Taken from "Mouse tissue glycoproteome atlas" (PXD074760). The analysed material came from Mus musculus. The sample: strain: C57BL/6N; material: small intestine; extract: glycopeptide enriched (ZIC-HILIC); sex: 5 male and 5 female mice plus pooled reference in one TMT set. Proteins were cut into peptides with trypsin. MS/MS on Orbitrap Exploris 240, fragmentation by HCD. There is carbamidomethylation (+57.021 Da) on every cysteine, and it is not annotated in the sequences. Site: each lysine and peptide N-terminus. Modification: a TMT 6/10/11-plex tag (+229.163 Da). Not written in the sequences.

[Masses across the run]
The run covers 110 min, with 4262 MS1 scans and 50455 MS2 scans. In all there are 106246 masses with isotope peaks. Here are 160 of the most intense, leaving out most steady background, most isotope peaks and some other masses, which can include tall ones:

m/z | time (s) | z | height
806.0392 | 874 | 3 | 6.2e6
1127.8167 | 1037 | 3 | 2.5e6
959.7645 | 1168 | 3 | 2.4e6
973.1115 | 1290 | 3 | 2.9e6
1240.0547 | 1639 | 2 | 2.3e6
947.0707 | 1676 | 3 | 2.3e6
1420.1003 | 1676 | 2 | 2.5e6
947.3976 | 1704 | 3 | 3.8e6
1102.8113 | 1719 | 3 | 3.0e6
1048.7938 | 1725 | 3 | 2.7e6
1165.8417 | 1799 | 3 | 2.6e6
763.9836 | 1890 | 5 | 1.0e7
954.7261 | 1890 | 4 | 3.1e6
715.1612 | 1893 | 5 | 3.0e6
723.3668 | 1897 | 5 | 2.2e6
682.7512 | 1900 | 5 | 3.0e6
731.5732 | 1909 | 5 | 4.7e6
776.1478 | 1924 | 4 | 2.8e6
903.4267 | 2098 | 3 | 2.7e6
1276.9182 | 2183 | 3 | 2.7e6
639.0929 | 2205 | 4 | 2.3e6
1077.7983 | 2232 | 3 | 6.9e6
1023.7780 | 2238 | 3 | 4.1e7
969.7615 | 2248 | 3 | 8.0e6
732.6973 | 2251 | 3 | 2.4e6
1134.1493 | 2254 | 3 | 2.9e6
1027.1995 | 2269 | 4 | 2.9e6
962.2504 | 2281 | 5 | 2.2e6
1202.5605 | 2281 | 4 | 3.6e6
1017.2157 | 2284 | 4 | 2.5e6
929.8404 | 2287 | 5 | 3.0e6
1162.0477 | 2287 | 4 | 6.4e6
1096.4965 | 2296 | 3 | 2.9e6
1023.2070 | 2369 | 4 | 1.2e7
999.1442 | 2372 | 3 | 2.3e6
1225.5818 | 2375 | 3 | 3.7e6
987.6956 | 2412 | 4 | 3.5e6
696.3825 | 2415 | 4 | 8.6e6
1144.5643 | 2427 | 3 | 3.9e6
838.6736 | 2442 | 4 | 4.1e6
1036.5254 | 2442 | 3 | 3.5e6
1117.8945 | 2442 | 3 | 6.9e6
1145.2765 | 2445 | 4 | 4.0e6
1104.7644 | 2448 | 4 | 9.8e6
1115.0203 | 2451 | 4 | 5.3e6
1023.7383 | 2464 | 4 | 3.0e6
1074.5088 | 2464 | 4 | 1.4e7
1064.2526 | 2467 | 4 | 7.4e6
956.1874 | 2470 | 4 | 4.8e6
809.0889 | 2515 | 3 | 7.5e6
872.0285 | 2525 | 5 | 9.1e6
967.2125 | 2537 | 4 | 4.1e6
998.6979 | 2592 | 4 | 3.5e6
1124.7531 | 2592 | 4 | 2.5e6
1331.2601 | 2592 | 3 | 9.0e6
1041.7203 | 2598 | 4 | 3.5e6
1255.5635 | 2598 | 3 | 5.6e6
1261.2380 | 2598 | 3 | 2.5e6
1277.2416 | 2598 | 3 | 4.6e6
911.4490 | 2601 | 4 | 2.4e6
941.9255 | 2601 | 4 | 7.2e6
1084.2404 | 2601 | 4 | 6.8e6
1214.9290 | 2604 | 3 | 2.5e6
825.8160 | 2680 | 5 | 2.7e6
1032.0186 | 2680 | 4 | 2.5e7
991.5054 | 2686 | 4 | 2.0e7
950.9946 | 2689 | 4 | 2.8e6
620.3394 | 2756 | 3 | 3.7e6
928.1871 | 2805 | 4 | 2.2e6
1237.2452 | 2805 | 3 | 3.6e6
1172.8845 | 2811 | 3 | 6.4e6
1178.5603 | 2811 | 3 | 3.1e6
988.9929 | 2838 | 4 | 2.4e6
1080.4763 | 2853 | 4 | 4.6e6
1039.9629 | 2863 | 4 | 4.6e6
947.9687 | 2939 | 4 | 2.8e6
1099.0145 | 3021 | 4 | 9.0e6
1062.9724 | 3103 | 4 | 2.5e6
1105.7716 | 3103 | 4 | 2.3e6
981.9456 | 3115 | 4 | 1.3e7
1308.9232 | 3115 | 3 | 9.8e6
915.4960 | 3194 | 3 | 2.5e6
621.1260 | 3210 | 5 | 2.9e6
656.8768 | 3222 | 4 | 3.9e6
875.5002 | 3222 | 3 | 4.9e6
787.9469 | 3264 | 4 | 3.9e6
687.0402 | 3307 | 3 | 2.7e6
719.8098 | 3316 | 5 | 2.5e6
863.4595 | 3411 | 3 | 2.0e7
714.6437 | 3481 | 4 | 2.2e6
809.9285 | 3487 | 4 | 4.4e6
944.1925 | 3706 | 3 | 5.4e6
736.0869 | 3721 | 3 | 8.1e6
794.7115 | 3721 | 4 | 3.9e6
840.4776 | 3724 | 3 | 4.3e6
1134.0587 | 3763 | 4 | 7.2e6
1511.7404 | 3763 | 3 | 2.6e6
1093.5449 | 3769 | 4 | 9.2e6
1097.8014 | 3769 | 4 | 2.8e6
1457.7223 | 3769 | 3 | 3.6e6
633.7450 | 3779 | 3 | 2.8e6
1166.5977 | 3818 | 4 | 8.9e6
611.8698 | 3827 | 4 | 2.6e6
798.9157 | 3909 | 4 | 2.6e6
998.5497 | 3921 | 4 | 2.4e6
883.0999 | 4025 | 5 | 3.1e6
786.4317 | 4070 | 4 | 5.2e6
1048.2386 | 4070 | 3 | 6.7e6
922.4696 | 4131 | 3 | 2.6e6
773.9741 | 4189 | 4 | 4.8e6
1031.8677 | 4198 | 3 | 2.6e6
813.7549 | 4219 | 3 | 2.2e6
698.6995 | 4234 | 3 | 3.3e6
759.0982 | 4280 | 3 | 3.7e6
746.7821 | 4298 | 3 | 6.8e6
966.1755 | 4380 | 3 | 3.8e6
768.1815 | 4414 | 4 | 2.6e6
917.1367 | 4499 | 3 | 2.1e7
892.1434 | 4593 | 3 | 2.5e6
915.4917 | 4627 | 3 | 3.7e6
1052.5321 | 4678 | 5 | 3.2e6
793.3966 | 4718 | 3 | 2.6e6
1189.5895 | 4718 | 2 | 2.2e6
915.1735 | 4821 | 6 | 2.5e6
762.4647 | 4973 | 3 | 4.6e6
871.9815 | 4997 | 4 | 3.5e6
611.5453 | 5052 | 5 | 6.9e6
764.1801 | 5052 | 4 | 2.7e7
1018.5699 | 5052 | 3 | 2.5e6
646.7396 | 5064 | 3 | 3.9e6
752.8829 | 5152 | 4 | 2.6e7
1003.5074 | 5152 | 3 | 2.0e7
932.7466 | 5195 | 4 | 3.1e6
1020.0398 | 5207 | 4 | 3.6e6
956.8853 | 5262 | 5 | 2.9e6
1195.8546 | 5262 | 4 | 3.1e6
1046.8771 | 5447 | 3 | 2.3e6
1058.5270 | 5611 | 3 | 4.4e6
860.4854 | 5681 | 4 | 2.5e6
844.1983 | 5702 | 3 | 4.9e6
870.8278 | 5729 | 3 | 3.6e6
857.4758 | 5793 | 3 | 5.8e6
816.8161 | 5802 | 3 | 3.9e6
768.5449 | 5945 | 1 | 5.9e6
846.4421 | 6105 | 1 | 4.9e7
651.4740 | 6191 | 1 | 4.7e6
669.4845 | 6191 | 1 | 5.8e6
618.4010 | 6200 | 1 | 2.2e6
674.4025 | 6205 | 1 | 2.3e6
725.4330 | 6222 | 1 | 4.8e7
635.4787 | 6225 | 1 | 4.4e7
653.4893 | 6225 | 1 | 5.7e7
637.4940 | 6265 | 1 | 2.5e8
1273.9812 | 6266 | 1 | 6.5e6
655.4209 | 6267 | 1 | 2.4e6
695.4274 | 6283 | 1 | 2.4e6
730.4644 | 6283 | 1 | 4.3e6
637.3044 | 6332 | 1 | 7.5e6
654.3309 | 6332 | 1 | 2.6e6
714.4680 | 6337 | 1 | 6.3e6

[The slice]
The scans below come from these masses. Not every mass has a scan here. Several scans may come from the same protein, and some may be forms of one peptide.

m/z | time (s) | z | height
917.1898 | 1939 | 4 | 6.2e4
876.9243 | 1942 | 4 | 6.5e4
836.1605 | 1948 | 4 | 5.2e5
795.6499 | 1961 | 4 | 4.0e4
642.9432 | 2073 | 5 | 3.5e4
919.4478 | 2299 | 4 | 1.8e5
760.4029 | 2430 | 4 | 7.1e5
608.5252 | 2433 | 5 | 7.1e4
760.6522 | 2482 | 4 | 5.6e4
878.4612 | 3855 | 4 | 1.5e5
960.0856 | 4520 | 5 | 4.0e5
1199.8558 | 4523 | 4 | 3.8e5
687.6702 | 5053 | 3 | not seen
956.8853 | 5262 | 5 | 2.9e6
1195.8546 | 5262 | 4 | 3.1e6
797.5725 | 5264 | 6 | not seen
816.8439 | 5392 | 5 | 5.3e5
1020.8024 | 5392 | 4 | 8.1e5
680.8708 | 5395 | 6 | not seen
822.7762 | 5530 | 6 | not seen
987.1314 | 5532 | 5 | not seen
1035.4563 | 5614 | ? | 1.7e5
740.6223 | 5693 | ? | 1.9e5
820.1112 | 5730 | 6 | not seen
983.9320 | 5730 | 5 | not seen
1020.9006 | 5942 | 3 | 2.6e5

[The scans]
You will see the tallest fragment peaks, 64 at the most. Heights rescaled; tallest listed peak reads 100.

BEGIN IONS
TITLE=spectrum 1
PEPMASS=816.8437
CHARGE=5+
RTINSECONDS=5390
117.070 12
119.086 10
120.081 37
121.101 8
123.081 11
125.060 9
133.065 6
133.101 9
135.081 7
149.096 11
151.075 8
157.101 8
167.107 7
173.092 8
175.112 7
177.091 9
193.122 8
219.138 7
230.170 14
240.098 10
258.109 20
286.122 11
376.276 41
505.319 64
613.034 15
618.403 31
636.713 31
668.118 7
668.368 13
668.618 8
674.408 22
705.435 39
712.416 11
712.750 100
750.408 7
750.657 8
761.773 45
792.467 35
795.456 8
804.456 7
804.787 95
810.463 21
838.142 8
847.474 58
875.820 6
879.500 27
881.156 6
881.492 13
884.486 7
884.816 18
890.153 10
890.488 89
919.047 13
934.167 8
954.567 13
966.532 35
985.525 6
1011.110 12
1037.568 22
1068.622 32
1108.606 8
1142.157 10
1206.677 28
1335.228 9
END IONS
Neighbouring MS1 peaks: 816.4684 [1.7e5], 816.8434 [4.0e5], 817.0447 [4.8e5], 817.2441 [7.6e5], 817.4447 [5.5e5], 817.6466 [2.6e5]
Match: DIKEKLCYVALDFEQEMATAASSSSLEK 0.99
From: Actin, cytoplasmic 2 (Actg1, P63260) (or a close relative)
Fragment ions: 120.081 [F immonium], 173.092 [AT internal], 230.170 [whole tag], 240.098 [EQ-H2O internal], 258.109 [EQ internal], 376.276 [y1], 505.319 [y2], 613.034 [b9 3+], 618.403 [y3], 636.713 [b10 3+], 674.408 [b11 3+], 705.435 [y4], 712.750 [b12 3+], 761.773 [b13 3+], 792.467 [y5], 804.787 [b14 3+], 847.474 [b15 3+], 879.500 [y6], 890.488 [b16 3+], 919.047 [b9 2+], 934.167 [b17 3+], 954.567 [b10 2+], 966.532 [y7], 1011.110 [b11 2+], 1037.568 [y8], 1068.622 [b12 2+], 1108.606 [y9], 1142.157 [b13 2+], 1206.677 [b14 2+], 1335.228 [b16 2+]

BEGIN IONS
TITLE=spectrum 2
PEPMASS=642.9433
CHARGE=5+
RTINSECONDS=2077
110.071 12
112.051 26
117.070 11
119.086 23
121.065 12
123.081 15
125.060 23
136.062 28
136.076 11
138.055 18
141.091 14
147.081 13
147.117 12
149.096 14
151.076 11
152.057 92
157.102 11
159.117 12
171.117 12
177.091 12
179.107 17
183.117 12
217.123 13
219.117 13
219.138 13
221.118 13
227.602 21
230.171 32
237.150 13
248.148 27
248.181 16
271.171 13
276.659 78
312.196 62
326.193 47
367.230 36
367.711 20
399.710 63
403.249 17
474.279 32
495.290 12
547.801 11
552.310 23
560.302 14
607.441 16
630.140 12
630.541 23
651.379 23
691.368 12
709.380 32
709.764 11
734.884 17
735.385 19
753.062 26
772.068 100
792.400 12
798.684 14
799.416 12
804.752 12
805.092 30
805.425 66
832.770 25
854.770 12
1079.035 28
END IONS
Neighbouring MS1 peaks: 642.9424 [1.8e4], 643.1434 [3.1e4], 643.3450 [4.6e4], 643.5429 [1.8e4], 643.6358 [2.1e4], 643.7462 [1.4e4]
Match: HQGVM(+15.99)VGMGQKDSYVGDEAQSKR 0.90 or HQGVMVGM(+15.99)GQKDSYVGDEAQSKR 0.05
The peaks do not settle the modification site.
From: Actin, cytoplasmic 2 (Actg1, P63260) (or a close relative)
Fragment ions, taking the likeliest candidate: 110.071 [H immonium], 136.076 [Y immonium], 230.171 [whole tag], 248.148 [b2 2+], 276.659 [b3 2+], 326.193 [b4 2+], 367.230 [b1], 399.710 [b5 2+], 474.279 [y6 2+], 495.290 [b2], 552.310 [b3], 560.302 [y8 2+], 630.140 [prec-CH4SO 5+], 651.379 [b4], 691.368 [y10 2+], 709.380 [y15 3+], 734.884 [y11 2+], 735.385 [y11 2+ 13C], 753.062 [y16 3+], 772.068 [y17 3+], 792.400 [y12 2+], 805.092 [y18 3+], 805.425 [y18 3+ 13C]

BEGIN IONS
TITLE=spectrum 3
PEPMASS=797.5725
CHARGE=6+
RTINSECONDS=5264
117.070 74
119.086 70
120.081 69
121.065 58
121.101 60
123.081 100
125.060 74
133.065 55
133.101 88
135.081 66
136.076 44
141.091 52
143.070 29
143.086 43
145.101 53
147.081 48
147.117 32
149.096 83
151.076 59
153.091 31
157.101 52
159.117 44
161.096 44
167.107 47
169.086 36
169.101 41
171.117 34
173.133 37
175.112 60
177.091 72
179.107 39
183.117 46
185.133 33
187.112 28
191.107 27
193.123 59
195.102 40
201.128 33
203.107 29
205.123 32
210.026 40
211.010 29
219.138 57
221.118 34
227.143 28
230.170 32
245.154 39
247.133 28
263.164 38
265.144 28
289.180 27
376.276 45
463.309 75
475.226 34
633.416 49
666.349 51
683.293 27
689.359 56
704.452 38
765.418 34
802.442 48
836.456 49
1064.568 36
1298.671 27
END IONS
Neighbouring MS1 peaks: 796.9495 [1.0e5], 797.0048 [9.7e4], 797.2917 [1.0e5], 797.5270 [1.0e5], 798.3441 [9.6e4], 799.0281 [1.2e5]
Match: LCYVALDFEQEMATAASSSSLEKSYELPDGQVITIGNER 0.60
From: Actin, cytoplasmic 2 (Actg1, P63260) (or a close relative), if the peptide is right
Fragment ions: 120.081 [F immonium], 136.076 [Y immonium], 230.170 [whole tag], 475.226 [y4], 666.349 [b3], 689.359 [y6], 765.418 [b4], 802.442 [y7], 836.456 [b5], 1064.568 [b7], 1298.671 [y12]

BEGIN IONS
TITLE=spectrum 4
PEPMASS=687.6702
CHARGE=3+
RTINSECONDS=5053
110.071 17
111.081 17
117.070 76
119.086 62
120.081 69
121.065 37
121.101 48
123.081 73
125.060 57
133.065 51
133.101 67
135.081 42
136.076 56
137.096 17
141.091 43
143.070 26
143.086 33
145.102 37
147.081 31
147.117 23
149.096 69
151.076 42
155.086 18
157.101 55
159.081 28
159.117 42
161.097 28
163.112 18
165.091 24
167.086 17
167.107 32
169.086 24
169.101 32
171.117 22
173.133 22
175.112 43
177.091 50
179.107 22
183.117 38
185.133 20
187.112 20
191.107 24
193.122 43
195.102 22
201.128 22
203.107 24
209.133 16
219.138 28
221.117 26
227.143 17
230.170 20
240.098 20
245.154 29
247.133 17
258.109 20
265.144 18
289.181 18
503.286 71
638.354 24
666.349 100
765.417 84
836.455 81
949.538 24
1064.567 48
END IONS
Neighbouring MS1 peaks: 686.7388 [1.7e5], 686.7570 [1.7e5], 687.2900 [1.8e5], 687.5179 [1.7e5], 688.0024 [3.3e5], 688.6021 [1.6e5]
Match: LCYVALDFEQEMATAA 0.75
From: Actin, cytoplasmic 2 (Actg1, P63260) (or a close relative), if the peptide is right
Fragment ions: 120.081 [F immonium], 136.076 [Y immonium], 230.170 [whole tag], 503.286 [b2], 638.354 [a3], 666.349 [b3], 765.417 [b4], 836.455 [b5], 949.538 [b6], 1064.567 [b7]

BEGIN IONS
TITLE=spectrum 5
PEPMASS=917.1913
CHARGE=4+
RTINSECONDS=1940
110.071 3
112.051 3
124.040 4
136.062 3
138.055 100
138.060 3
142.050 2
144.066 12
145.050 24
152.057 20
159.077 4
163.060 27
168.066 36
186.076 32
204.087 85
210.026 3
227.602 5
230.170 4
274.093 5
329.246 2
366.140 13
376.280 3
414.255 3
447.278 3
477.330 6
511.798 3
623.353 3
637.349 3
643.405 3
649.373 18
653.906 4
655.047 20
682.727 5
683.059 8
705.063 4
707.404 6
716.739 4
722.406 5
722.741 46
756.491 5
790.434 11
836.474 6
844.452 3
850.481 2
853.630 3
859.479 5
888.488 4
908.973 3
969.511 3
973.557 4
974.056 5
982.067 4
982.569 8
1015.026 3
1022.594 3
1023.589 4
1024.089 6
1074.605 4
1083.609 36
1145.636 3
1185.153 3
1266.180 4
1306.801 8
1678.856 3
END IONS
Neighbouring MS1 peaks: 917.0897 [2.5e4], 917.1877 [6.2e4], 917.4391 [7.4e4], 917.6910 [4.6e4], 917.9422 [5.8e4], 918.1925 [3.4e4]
Match: VSQVLHEGGHNVTK plus an N-glycan near 1703 Da; its composition is open 0.90
From: UDP-glucuronosyltransferase 3A2 (Ugt3a2, Q8JZZ0)
Fragment ions: 110.071 [H immonium], 138.055 [HexNAc fragment oxonium], 144.066 [HexNAc fragment oxonium], 168.066 [HexNAc-2H2O oxonium], 186.076 [HexNAc-H2O oxonium], 204.087 [HexNAc oxonium], 366.140 [HexHexNAc oxonium], 376.280 [y1], 414.255 [y5 2+], 447.278 [b6 2+], 477.330 [y2], 511.798 [b7 2+], 637.349 [b10 2+], 643.405 [b4], 655.047 [Y0 3+], 722.741 [Y1 3+], 756.491 [b5], 790.434 [Y2 3+], 844.452 [Y3 3+], 982.067 [Y0 2+], 982.569 [Y0 2+ 13C], 1022.594 [b7], 1083.609 [Y1 2+], 1185.153 [Y2 2+], 1266.180 [Y3 2+]

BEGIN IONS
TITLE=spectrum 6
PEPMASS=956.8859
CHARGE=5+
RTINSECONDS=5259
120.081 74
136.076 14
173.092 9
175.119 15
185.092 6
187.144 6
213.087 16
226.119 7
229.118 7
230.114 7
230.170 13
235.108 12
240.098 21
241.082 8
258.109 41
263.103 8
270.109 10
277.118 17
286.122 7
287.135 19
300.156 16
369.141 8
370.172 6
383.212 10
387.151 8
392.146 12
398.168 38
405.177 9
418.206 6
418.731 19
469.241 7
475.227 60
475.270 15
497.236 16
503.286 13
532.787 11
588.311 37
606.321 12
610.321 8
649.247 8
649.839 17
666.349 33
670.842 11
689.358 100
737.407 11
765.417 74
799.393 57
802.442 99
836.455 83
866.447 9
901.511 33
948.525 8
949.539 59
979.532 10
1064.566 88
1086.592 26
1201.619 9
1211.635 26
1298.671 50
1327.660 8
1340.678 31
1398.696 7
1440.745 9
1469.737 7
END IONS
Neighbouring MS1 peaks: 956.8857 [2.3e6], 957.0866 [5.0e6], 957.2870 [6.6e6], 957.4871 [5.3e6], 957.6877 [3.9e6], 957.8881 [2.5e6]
Match: LCYVALDFEQEMATAASSSSLEKSYELPDGQVITIGNER 0.99
From: Actin, cytoplasmic 2 (Actg1, P63260) (or a close relative)
Fragment ions: 120.081 [F immonium], 136.076 [Y immonium], 173.092 [AT internal], 175.119 [y1], 185.092 [PD-CO internal], 213.087 [PD internal], 229.118 [LD internal], 230.114 [AAS internal], 230.170 [whole tag], 235.108 [DF-CO internal], 240.098 [EQ-H2O internal], 258.109 [EQ internal], 263.103 [DF internal], 270.109 [PDG internal], 277.118 [FE internal], 287.135 [y2-NH3], 300.156 [ALD internal], 369.141 [EQE-H2O internal], 387.151 [EQE internal], 392.146 [DFE internal], 398.168 [PDGQ internal], 405.177 [FEQ internal], 418.206 [y3], 475.227 [y4], 497.236 [PDGQV internal], 503.286 [b2], 588.311 [y5], 610.321 [PDGQVI internal], 649.839 [y12 2+], 666.349 [b3], 689.358 [y6], 737.407 [EKSY internal], 765.417 [b4], 802.442 [y7], 836.455 [b5], 901.511 [y8], 949.539 [b6], 1064.566 [b7], 1086.592 [y10], 1201.619 [y11], 1211.635 [b8], 1298.671 [y12], 1340.678 [b9], 1440.745 [y25 2+]

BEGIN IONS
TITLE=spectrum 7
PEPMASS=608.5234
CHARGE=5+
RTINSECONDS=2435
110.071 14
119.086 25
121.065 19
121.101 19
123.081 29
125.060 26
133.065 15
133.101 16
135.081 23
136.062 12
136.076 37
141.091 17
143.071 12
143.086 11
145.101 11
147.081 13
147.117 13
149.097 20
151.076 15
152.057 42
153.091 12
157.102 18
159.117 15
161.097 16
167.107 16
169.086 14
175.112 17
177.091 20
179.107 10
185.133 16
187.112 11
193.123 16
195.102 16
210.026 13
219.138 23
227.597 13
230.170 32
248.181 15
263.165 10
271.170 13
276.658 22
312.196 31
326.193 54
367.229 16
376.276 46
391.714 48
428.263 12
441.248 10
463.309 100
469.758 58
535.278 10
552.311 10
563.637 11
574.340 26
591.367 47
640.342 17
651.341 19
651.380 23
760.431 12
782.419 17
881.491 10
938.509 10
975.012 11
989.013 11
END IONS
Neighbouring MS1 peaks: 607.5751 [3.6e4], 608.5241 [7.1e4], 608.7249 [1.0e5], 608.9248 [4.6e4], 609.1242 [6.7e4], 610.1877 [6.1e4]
Against scan 2, the neutral mass is about 172.10 Da lighter. The peaks in common include scan 2's b1, b3, b3 2+, b4 and b4 2+.
Match: HQGVMVGMGQKDSYVGDEAQSK 0.99
From: Actin, cytoplasmic 2 (Actg1, P63260) (or a close relative)
Fragment ions: 110.071 [H immonium], 136.076 [Y immonium], 230.170 [whole tag], 276.658 [b3 2+], 326.193 [b4 2+], 367.229 [b1], 376.276 [y1], 391.714 [b5 2+], 441.248 [b6 2+], 463.309 [y2], 469.758 [b7 2+], 535.278 [b8 2+], 552.311 [b3], 574.340 [y3-NH3], 591.367 [y3], 651.380 [b4], 782.419 [b5], 881.491 [b6], 938.509 [b7], 989.013 [b14 2+]

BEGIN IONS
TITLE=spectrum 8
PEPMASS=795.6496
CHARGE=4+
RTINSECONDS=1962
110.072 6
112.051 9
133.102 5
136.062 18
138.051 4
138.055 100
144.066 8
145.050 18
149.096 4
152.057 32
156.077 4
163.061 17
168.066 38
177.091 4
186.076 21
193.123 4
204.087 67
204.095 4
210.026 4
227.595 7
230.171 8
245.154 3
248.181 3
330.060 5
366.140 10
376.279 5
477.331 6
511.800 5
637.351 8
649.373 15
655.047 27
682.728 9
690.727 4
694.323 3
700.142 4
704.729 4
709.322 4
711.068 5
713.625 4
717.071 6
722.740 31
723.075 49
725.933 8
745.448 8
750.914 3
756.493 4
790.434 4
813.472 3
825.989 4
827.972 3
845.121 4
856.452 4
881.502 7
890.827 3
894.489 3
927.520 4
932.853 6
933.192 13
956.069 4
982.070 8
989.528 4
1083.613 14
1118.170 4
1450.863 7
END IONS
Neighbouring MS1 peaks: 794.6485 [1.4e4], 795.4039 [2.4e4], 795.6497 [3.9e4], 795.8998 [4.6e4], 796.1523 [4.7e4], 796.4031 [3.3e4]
Match: VSQVLHEGGHNVTK, glycosylated (about 1216 Da of glycan, composition uncertain) 0.90
From: UDP-glucuronosyltransferase 3A2 (Ugt3a2, Q8JZZ0)
Fragment ions: 110.072 [H immonium], 138.055 [HexNAc fragment oxonium], 144.066 [HexNAc fragment oxonium], 168.066 [HexNAc-2H2O oxonium], 186.076 [HexNAc-H2O oxonium], 204.087 [HexNAc oxonium], 230.171 [whole tag], 366.140 [HexHexNAc oxonium], 376.279 [y1], 477.331 [y2], 511.800 [b7 2+], 637.351 [b10 2+], 655.047 [Y0 3+], 722.740 [Y1 3+], 723.075 [Y1 3+ 13C], 756.493 [b5], 790.434 [Y2 3+], 982.070 [Y0 2+], 1083.613 [Y1 2+]

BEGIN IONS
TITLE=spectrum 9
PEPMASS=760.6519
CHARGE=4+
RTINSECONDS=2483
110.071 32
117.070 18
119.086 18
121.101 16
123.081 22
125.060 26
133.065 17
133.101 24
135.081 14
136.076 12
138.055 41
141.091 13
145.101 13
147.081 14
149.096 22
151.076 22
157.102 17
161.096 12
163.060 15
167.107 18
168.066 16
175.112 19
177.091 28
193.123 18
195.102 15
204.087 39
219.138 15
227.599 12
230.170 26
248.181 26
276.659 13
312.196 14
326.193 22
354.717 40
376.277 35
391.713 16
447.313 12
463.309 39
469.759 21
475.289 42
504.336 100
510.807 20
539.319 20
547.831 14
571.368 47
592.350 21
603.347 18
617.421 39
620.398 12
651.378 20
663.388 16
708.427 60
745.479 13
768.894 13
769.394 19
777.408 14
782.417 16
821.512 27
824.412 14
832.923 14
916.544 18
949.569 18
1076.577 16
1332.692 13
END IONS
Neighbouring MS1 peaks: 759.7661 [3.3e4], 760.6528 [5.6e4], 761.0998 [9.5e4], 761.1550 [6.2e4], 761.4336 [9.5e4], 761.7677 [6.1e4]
Compared with scan 7, the neutral mass is about 1.00 Da heavier. The peaks in common include that scan's b3 2+, b4, b4 2+, b5, b5 2+, b7 2+, y1 and y2.
Match: HQGVMVGMGQKDSYVGDEAQ(+0.98)SK 0.85
From: Actin, cytoplasmic 2 (Actg1, P63260) (or a close relative)
Fragment ions: 110.071 [H immonium], 136.076 [Y immonium], 230.170 [whole tag], 276.659 [b3 2+], 326.193 [b4 2+], 376.277 [y1], 391.713 [b5 2+], 463.309 [y2], 469.759 [b7 2+], 592.350 [y3], 651.378 [b4], 663.388 [y4], 782.417 [b5]

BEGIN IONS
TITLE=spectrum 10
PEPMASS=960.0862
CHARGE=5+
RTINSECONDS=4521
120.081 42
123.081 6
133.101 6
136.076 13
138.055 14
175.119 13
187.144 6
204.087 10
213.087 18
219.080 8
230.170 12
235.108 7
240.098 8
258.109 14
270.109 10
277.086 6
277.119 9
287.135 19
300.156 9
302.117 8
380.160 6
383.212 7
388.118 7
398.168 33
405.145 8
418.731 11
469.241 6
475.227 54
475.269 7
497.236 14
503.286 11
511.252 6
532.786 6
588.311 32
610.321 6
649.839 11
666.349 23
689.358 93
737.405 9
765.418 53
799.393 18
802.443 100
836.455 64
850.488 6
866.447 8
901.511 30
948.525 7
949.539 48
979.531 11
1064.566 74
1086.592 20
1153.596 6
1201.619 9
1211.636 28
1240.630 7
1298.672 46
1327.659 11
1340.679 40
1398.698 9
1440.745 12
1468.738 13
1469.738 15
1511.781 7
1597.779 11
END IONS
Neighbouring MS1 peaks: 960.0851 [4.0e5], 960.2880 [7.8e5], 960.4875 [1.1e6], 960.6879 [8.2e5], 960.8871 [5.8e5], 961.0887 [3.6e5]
Relative to scan 6, this peptide measures about 16.00 Da heavier. Shared peaks include scan 6's y6, y7, y8, y10, y11, y12, y12 2+ and y25 2+.
Match: LCYVALDFEQEM(+15.99)ATAASSSSLEKSYELPDGQVITIGNER 0.99
From: Actin, cytoplasmic 2 (Actg1, P63260) (or a close relative)
Fragment ions: 120.081 [F immonium], 136.076 [Y immonium], 175.119 [y1], 213.087 [PD internal], 219.080 [M(+15.99)A internal], 230.170 [whole tag], 240.098 [EQ-H2O internal], 258.109 [EQ internal], 270.109 [PDG internal], 277.086 [EM(+15.99) internal], 277.119 [FE internal], 287.135 [y2-NH3], 300.156 [ALD internal], 398.168 [PDGQ internal], 405.145 [QEM(+15.99) internal], 475.227 [y4], 497.236 [PDGQV internal], 503.286 [b2], 588.311 [y5], 610.321 [PDGQVI internal], 649.839 [y12 2+], 666.349 [b3], 689.358 [y6], 737.405 [EKSY internal], 765.418 [b4], 802.443 [y7], 836.455 [b5], 901.511 [y8], 949.539 [b6], 1064.566 [b7], 1086.592 [y10], 1201.619 [y11], 1211.636 [b8], 1298.672 [y12], 1340.679 [b9], 1440.745 [y25 2+], 1468.738 [b10], 1469.738 [b10 13C], 1597.779 [b11]

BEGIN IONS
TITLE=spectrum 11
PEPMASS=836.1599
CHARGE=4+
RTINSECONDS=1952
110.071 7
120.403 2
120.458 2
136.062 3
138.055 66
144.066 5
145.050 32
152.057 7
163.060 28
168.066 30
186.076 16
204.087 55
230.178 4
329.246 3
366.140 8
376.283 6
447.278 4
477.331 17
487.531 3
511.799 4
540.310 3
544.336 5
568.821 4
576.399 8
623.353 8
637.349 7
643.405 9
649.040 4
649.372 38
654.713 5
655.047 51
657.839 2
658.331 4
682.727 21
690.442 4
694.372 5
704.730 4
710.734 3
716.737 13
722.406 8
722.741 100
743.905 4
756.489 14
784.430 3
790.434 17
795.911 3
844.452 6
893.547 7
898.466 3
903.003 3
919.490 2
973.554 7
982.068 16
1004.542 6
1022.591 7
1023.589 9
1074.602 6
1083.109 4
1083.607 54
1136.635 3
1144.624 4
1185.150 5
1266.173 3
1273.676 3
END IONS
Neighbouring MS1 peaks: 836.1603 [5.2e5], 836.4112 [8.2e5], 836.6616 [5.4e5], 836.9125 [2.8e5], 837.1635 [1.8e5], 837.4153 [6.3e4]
Match: VSQVLHEGGHNVTK with an N-glycan of about 1379 Da, composition not settled 0.90
From: UDP-glucuronosyltransferase 3A2 (Ugt3a2, Q8JZZ0)
Fragment ions: 110.071 [H immonium], 138.055 [HexNAc fragment oxonium], 144.066 [HexNAc fragment oxonium], 168.066 [HexNAc-2H2O oxonium], 186.076 [HexNAc-H2O oxonium], 204.087 [HexNAc oxonium], 366.140 [HexHexNAc oxonium], 376.283 [y1], 447.278 [b6 2+], 477.331 [y2], 511.799 [b7 2+], 540.310 [b8 2+], 544.336 [b3], 568.821 [b9 2+], 576.399 [y3], 637.349 [b10 2+], 643.405 [b4], 655.047 [Y0 3+], 690.442 [y4], 694.372 [b11 2+], 722.741 [Y1 3+], 743.905 [b12 2+], 756.489 [b5], 790.434 [Y2 3+], 844.452 [Y3 3+], 893.547 [b6], 898.466 [Y4 3+], 982.068 [Y0 2+], 1022.591 [b7], 1083.607 [Y1 2+], 1136.635 [b9], 1185.150 [Y2 2+], 1266.173 [Y3 2+], 1273.676 [b10]

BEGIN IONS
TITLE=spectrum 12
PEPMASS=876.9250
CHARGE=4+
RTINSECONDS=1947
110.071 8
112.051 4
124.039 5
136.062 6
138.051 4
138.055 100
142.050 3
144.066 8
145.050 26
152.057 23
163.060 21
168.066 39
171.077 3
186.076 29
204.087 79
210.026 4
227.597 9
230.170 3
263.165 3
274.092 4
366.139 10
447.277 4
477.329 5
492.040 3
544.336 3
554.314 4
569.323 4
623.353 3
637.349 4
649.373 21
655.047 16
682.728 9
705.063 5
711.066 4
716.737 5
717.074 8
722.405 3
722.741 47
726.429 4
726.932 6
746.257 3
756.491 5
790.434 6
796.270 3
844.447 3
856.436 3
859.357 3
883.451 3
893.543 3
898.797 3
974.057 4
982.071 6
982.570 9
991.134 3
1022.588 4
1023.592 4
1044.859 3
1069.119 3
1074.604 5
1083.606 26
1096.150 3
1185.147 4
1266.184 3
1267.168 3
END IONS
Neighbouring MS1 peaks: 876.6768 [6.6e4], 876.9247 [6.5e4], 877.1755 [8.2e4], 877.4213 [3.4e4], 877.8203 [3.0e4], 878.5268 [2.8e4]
Match: VSQVLHEGGHNVTK carrying about 1541 Da of N-glycan of unsettled composition, taking the precursor as the M+1 isotope peak 0.90
From: UDP-glucuronosyltransferase 3A2 (Ugt3a2, Q8JZZ0)
Fragment ions: 110.071 [H immonium], 138.055 [HexNAc fragment oxonium], 144.066 [HexNAc fragment oxonium], 168.066 [HexNAc-2H2O oxonium], 186.076 [HexNAc-H2O oxonium], 204.087 [HexNAc oxonium], 230.170 [whole tag], 366.139 [HexHexNAc oxonium], 447.277 [b6 2+], 477.329 [y2], 544.336 [b3], 637.349 [b10 2+], 655.047 [Y0 3+], 722.741 [Y1 3+], 756.491 [b5], 790.434 [Y2 3+], 844.447 [Y3 3+], 893.543 [b6], 982.071 [Y0 2+], 982.570 [Y0 2+ 13C], 1022.588 [b7], 1023.592 [b7 13C], 1083.606 [Y1 2+], 1185.147 [Y2 2+], 1266.184 [Y3 2+]

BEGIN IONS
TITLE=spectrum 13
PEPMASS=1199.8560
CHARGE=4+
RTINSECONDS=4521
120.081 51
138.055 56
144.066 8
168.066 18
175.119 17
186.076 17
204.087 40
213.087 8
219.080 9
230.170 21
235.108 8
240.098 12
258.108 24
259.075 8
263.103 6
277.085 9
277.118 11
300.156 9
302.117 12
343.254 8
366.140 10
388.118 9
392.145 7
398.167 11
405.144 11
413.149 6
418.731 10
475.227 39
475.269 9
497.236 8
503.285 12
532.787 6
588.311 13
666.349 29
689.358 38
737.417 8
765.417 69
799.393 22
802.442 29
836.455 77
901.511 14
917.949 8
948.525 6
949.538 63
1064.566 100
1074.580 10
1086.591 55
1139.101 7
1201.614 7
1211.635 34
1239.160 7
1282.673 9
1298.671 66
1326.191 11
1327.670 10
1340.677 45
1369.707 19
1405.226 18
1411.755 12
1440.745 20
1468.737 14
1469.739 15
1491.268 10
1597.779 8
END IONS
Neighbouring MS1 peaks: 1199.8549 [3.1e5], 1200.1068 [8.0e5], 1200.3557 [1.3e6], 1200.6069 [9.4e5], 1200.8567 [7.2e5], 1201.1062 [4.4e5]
The same neutral mass as scan 10, in a different charge state and at about the same time. The peaks in common include that scan's y5, y6, y7, y8, y10, y11, y12 and y25 2+.
Match: LCYVALDFEQEM(+15.99)ATAASSSSLEKSYELPDGQVITIGNER 0.99
From: Actin, cytoplasmic 2 (Actg1, P63260) (or a close relative)
Fragment ions: 120.081 [F immonium], 175.119 [y1], 213.087 [PD internal], 219.080 [M(+15.99)A internal], 230.170 [whole tag], 235.108 [DF-CO internal], 240.098 [EQ-H2O internal], 258.108 [EQ internal], 259.075 [EM(+15.99)-H2O internal], 263.103 [DF internal], 277.085 [EM(+15.99) internal], 277.118 [FE internal], 300.156 [ALD internal], 343.254 [b1], 392.145 [DFE internal], 398.167 [PDGQ internal], 405.144 [QEM(+15.99) internal], 475.227 [y4], 497.236 [PDGQV internal], 503.285 [b2], 588.311 [y5], 666.349 [b3], 689.358 [y6], 737.417 [a4], 765.417 [b4], 802.442 [y7], 836.455 [b5], 901.511 [y8], 949.538 [b6], 1064.566 [b7], 1074.580 [y17 2+], 1086.591 [y10], 1139.101 [y18 2+], 1201.614 [y11], 1211.635 [b8], 1239.160 [y20 2+], 1282.673 [y21 2+], 1298.671 [y12], 1326.191 [y22 2+], 1340.677 [b9], 1369.707 [y23 2+], 1405.226 [y24 2+], 1411.755 [y13], 1440.745 [y25 2+], 1468.737 [b10], 1469.739 [b10 13C], 1491.268 [y26 2+], 1597.779 [b11]

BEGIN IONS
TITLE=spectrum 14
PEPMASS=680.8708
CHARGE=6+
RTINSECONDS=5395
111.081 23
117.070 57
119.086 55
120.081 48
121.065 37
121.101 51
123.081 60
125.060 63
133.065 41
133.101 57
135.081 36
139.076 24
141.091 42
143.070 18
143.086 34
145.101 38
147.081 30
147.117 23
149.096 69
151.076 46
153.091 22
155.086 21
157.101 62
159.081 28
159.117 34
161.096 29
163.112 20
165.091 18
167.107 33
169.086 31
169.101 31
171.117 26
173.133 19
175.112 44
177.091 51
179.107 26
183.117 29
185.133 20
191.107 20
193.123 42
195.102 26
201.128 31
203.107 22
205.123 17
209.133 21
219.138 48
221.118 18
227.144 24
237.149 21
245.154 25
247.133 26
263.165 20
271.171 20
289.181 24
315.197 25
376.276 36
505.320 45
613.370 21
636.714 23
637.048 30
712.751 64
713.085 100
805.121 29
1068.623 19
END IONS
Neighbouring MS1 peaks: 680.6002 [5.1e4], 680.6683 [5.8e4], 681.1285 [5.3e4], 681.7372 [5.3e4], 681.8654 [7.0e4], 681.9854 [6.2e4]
Same neutral mass as scan 1, at another charge and at about the same time. Recurring here: scan 1's b10 3+, b12 2+, b12 3+, y1 and y2.
Match: DIKEKLCYVALDFEQEMATAASSSSLEK 0.60
From: Actin, cytoplasmic 2 (Actg1, P63260) (or a close relative), if the peptide is right
Fragment ions: 120.081 [F immonium], 376.276 [y1], 505.320 [y2], 636.714 [b10 3+], 637.048 [b10 3+ 13C], 712.751 [b12 3+], 713.085 [b12 3+ 13C], 1068.623 [b12 2+]

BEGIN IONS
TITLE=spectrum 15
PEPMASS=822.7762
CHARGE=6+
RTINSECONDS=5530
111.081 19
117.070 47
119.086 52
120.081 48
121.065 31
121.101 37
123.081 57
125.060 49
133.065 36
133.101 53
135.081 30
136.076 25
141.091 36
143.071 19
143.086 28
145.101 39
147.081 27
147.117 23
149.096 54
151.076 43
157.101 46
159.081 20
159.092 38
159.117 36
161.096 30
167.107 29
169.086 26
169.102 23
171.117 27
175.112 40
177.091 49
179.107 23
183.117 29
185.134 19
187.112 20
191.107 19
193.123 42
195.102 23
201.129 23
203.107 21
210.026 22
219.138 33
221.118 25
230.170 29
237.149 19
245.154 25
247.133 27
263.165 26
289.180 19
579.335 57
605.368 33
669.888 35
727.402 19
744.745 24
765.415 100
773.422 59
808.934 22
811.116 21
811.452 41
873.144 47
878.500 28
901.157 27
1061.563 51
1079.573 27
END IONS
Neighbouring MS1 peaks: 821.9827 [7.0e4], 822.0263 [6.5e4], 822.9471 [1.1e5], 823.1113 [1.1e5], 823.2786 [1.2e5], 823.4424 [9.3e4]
Match: YSVWIGGSILASLSTFQQM(+15.99)WISKQEYDESGPSIVHRK 0.90
From: Actin, cytoplasmic 2 (Actg1, P63260) (or a close relative)
Fragment ions: 120.081 [F immonium], 136.076 [Y immonium], 159.092 [W immonium], 230.170 [whole tag], 579.335 [b3], 605.368 [y9 2+], 669.888 [y10 2+], 727.402 [y11 2+], 765.415 [b4], 773.422 [y16 3+], 808.934 [y12 2+], 811.116 [y17 3+], 811.452 [y17 3+ 13C], 873.144 [y18 3+], 878.500 [b5], 1061.563 [b8-H2O], 1079.573 [b8]

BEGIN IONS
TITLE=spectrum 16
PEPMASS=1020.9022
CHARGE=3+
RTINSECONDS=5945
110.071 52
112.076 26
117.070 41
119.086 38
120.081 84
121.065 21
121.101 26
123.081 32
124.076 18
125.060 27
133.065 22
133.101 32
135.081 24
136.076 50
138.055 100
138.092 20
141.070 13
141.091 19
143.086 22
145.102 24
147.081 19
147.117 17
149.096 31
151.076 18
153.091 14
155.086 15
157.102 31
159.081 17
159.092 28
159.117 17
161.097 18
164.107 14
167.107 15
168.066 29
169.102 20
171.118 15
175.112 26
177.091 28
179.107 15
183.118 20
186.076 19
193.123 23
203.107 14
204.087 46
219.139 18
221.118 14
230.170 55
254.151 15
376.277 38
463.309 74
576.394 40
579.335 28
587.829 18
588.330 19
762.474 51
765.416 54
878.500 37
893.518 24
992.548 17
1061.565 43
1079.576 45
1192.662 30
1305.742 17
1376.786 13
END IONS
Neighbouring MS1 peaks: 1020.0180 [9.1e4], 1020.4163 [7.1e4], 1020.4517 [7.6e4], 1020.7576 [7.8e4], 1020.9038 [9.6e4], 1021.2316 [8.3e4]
Relative to scan 15, this peptide measures about 1870.93 Da lighter. Shared peaks include scan 15's b3, b4, b5 and b8.
Match: YSVWIGGSILASLSTFQQMWISK 0.99
From: Actin, cytoplasmic 2 (Actg1, P63260) (or a close relative)
Fragment ions: 120.081 [F immonium], 136.076 [Y immonium], 159.092 [W immonium], 230.170 [whole tag], 376.277 [y1], 463.309 [y2], 576.394 [y3], 579.335 [b3], 762.474 [y4], 765.416 [b4], 878.500 [b5], 893.518 [y5], 992.548 [b7], 1061.565 [b8-H2O], 1079.576 [b8], 1192.662 [b9], 1305.742 [b10], 1376.786 [b11]

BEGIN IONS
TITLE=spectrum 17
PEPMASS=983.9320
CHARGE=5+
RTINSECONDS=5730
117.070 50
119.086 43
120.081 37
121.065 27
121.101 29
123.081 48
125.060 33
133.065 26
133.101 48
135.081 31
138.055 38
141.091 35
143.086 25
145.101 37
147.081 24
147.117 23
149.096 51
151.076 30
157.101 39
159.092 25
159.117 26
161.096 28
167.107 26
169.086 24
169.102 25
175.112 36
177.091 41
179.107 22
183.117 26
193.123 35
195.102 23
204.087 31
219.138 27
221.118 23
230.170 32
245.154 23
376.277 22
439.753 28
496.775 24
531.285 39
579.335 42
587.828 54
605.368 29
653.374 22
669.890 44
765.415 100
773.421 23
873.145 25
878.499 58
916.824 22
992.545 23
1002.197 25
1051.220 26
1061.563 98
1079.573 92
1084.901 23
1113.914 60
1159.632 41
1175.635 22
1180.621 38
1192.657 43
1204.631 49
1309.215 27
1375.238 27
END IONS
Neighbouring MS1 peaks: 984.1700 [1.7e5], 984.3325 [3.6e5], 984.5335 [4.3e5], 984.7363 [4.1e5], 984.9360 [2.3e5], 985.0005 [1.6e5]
Compared with scan 15, the neutral mass is about 15.99 Da lighter. Shared peaks include scan 15's b3, b4, b5, b8, y9 2+, y10 2+, y16 3+ and y18 3+.
Match: YSVWIGGSILASLSTFQQMWISKQEYDESGPSIVHRK 0.90
From: Actin, cytoplasmic 2 (Actg1, P63260) (or a close relative)
Fragment ions: 120.081 [F immonium], 159.092 [W immonium], 230.170 [whole tag], 376.277 [y1], 579.335 [b3], 605.368 [y9 2+], 669.890 [y10 2+], 765.415 [b4], 773.421 [y16 3+], 873.145 [y18 3+], 878.499 [b5], 916.824 [y19 3+], 992.545 [b7], 1002.197 [y21 3+], 1051.220 [y22 3+], 1061.563 [b8-H2O], 1079.573 [b8], 1084.901 [y23 3+], 1113.914 [y24 3+], 1159.632 [y16 2+], 1180.621 [y26 3+], 1192.657 [b9], 1309.215 [y18 2+]

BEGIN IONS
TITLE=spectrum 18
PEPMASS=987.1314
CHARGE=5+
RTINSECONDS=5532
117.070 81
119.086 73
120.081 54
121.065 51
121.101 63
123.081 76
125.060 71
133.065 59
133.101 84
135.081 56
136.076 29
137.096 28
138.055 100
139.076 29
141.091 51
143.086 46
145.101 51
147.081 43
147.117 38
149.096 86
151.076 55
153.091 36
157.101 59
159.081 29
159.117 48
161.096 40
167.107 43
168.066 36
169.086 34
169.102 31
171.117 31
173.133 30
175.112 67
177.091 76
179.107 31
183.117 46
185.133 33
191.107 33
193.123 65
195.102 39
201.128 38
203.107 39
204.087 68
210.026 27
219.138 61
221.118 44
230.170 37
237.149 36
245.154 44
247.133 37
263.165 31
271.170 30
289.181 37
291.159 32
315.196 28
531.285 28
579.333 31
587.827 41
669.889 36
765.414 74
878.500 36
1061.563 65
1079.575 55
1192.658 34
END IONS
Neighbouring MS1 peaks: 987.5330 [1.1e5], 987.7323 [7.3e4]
Same neutral mass as scan 15, at another charge and at about the same time. Recurring here: that scan's b3, b4, b5, b8 and y10 2+.
Match: YSVWIGGSILASLSTFQQM(+15.99)WISKQEYDESGPSIVHRK 0.60
From: Actin, cytoplasmic 2 (Actg1, P63260) (or a close relative), if the peptide is right
Fragment ions: 120.081 [F immonium], 136.076 [Y immonium], 230.170 [whole tag], 579.333 [b3], 669.889 [y10 2+], 765.414 [b4], 878.500 [b5], 1061.563 [b8-H2O], 1079.575 [b8], 1192.658 [b9]

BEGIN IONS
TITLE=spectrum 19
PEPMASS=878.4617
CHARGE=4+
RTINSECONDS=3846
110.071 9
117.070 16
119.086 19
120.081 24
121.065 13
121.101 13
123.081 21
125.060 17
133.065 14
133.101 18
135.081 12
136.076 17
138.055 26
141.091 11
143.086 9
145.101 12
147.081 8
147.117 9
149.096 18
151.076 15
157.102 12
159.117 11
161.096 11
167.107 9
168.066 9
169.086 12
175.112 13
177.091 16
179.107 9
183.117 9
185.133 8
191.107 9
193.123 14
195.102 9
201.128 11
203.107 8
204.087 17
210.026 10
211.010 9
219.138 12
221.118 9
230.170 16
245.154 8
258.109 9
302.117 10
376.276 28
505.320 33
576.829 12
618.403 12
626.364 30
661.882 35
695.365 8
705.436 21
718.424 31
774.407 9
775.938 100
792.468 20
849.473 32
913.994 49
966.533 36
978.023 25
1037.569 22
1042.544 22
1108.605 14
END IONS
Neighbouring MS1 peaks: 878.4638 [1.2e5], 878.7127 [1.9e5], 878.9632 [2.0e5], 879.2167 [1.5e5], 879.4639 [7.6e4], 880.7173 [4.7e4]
Relative to scan 1, this peptide measures about 569.36 Da lighter. The peaks in common include that scan's y1, y2, y3, y4, y5, y7, y8 and y9.
Match: EKLCYVALDFEQEM(+15.99)ATAASSSSLEK 0.99
From: Actin, cytoplasmic 2 (Actg1, P63260) (or a close relative)
Fragment ions: 120.081 [F immonium], 136.076 [Y immonium], 230.170 [whole tag], 258.109 [EQ internal], 376.276 [y1], 505.320 [y2], 576.829 [b5 2+], 618.403 [y3], 626.364 [b6 2+], 661.882 [b7 2+], 705.436 [y4], 718.424 [b8 2+], 775.938 [b9 2+], 792.468 [y5], 849.473 [b10 2+], 913.994 [b11 2+], 966.533 [y7], 978.023 [b12 2+], 1037.569 [y8], 1042.544 [b13 2+], 1108.605 [y9]

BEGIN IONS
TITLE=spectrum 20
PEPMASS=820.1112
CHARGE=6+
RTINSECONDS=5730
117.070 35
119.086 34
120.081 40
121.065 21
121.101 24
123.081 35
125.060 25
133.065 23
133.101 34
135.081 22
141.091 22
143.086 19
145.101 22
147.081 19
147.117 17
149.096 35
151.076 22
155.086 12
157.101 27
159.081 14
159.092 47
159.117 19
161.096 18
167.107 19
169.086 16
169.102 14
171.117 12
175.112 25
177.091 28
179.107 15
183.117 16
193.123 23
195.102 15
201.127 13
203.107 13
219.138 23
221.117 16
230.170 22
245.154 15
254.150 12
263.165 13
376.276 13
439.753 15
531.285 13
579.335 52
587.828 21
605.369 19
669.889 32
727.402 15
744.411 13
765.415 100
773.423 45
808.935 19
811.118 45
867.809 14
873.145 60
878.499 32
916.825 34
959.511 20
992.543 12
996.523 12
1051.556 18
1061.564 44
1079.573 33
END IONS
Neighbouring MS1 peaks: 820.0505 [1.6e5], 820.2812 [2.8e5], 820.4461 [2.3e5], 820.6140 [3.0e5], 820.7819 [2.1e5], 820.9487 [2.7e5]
Same neutral mass as scan 17, in a different charge state and at about the same time. The peaks in common include scan 17's b7, b8, y1, y9 2+, y10 2+, y16 3+, y18 3+ and y19 3+.
Match: YSVWIGGSILASLSTFQQMWISKQEYDESGPSIVHRK 0.90
From: Actin, cytoplasmic 2 (Actg1, P63260) (or a close relative)
Fragment ions: 120.081 [F immonium], 159.092 [W immonium], 230.170 [whole tag], 376.276 [y1], 579.335 [b3], 605.369 [y9 2+], 669.889 [y10 2+], 727.402 [y11 2+], 744.411 [y15 3+], 765.415 [b4], 773.423 [y16 3+], 808.935 [y12 2+], 811.118 [y17 3+], 873.145 [y18 3+], 878.499 [b5], 916.825 [y19 3+], 959.511 [y20 3+], 992.543 [b7], 1061.564 [b8-H2O], 1079.573 [b8]

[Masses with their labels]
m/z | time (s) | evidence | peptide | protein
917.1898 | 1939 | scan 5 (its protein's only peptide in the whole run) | VSQVLHEGGHNVTK, glycosylated (about 1703 Da of glycan, composition uncertain) | Ugt3a2 (rests on one peptide)
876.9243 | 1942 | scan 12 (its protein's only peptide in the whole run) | VSQVLHEGGHNVTK with an N-glycan of about 1541 Da, composition not settled, taking the precursor as the M+1 isotope peak | Ugt3a2 (rests on one peptide)
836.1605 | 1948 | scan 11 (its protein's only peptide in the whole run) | VSQVLHEGGHNVTK plus an N-glycan near 1379 Da; its composition is open | Ugt3a2 (rests on one peptide)
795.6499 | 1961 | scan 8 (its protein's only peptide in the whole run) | VSQVLHEGGHNVTK carrying about 1216 Da of N-glycan of unsettled composition | Ugt3a2 (rests on one peptide)
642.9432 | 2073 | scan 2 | HQGVM(+15.99)VGMGQKDSYVGDEAQSKR (site uncertain) | Actg1 (or a close relative)
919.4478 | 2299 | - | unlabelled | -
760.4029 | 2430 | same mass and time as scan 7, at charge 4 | HQGVMVGMGQKDSYVGDEAQSK | Actg1 (or a close relative)
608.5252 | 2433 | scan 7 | HQGVMVGMGQKDSYVGDEAQSK | Actg1 (or a close relative)
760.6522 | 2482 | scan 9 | HQGVMVGMGQKDSYVGDEAQ(+0.98)SK | Actg1 (or a close relative)
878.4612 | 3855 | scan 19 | EKLCYVALDFEQEM(+15.99)ATAASSSSLEK | Actg1 (or a close relative)
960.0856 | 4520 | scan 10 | LCYVALDFEQEM(+15.99)ATAASSSSLEKSYELPDGQVITIGNER | Actg1 (or a close relative)
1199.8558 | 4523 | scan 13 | LCYVALDFEQEM(+15.99)ATAASSSSLEKSYELPDGQVITIGNER | Actg1 (or a close relative)
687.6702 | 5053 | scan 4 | LCYVALDFEQEMATAA (uncertain) | Actg1 (or a close relative), if the peptide is right
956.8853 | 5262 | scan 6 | LCYVALDFEQEMATAASSSSLEKSYELPDGQVITIGNER | Actg1 (or a close relative)
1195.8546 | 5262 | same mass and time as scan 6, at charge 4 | LCYVALDFEQEMATAASSSSLEKSYELPDGQVITIGNER | Actg1 (or a close relative)
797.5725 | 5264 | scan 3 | LCYVALDFEQEMATAASSSSLEKSYELPDGQVITIGNER (uncertain) | Actg1 (or a close relative), if the peptide is right
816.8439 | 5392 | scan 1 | DIKEKLCYVALDFEQEMATAASSSSLEK | Actg1 (or a close relative)
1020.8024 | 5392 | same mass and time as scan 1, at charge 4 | DIKEKLCYVALDFEQEMATAASSSSLEK | Actg1 (or a close relative)
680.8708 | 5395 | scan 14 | DIKEKLCYVALDFEQEMATAASSSSLEK (uncertain) | Actg1 (or a close relative), if the peptide is right
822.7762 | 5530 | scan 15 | YSVWIGGSILASLSTFQQM(+15.99)WISKQEYDESGPSIVHRK | Actg1 (or a close relative)
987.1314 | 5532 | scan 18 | YSVWIGGSILASLSTFQQM(+15.99)WISKQEYDESGPSIVHRK (uncertain) | Actg1 (or a close relative), if the peptide is right
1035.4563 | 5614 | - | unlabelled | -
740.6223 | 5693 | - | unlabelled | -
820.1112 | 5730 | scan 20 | YSVWIGGSILASLSTFQQMWISKQEYDESGPSIVHRK | Actg1 (or a close relative)
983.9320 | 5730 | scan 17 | YSVWIGGSILASLSTFQQMWISKQEYDESGPSIVHRK | Actg1 (or a close relative)
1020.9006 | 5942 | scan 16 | YSVWIGGSILASLSTFQQMWISK | Actg1 (or a close relative)

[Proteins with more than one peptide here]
- Scans 1, 2, 6, 7, 9, 10, 13, 15, 16, 17, 19 and 20: 7 peptides of Actin, cytoplasmic 2 (Actg1, P63260). These scans cover residues 40-62, 211-254 and 337-373 of its 375 residues. Each could also come from a close relative. Scans 3, 4, 14 and 18 may belong here too.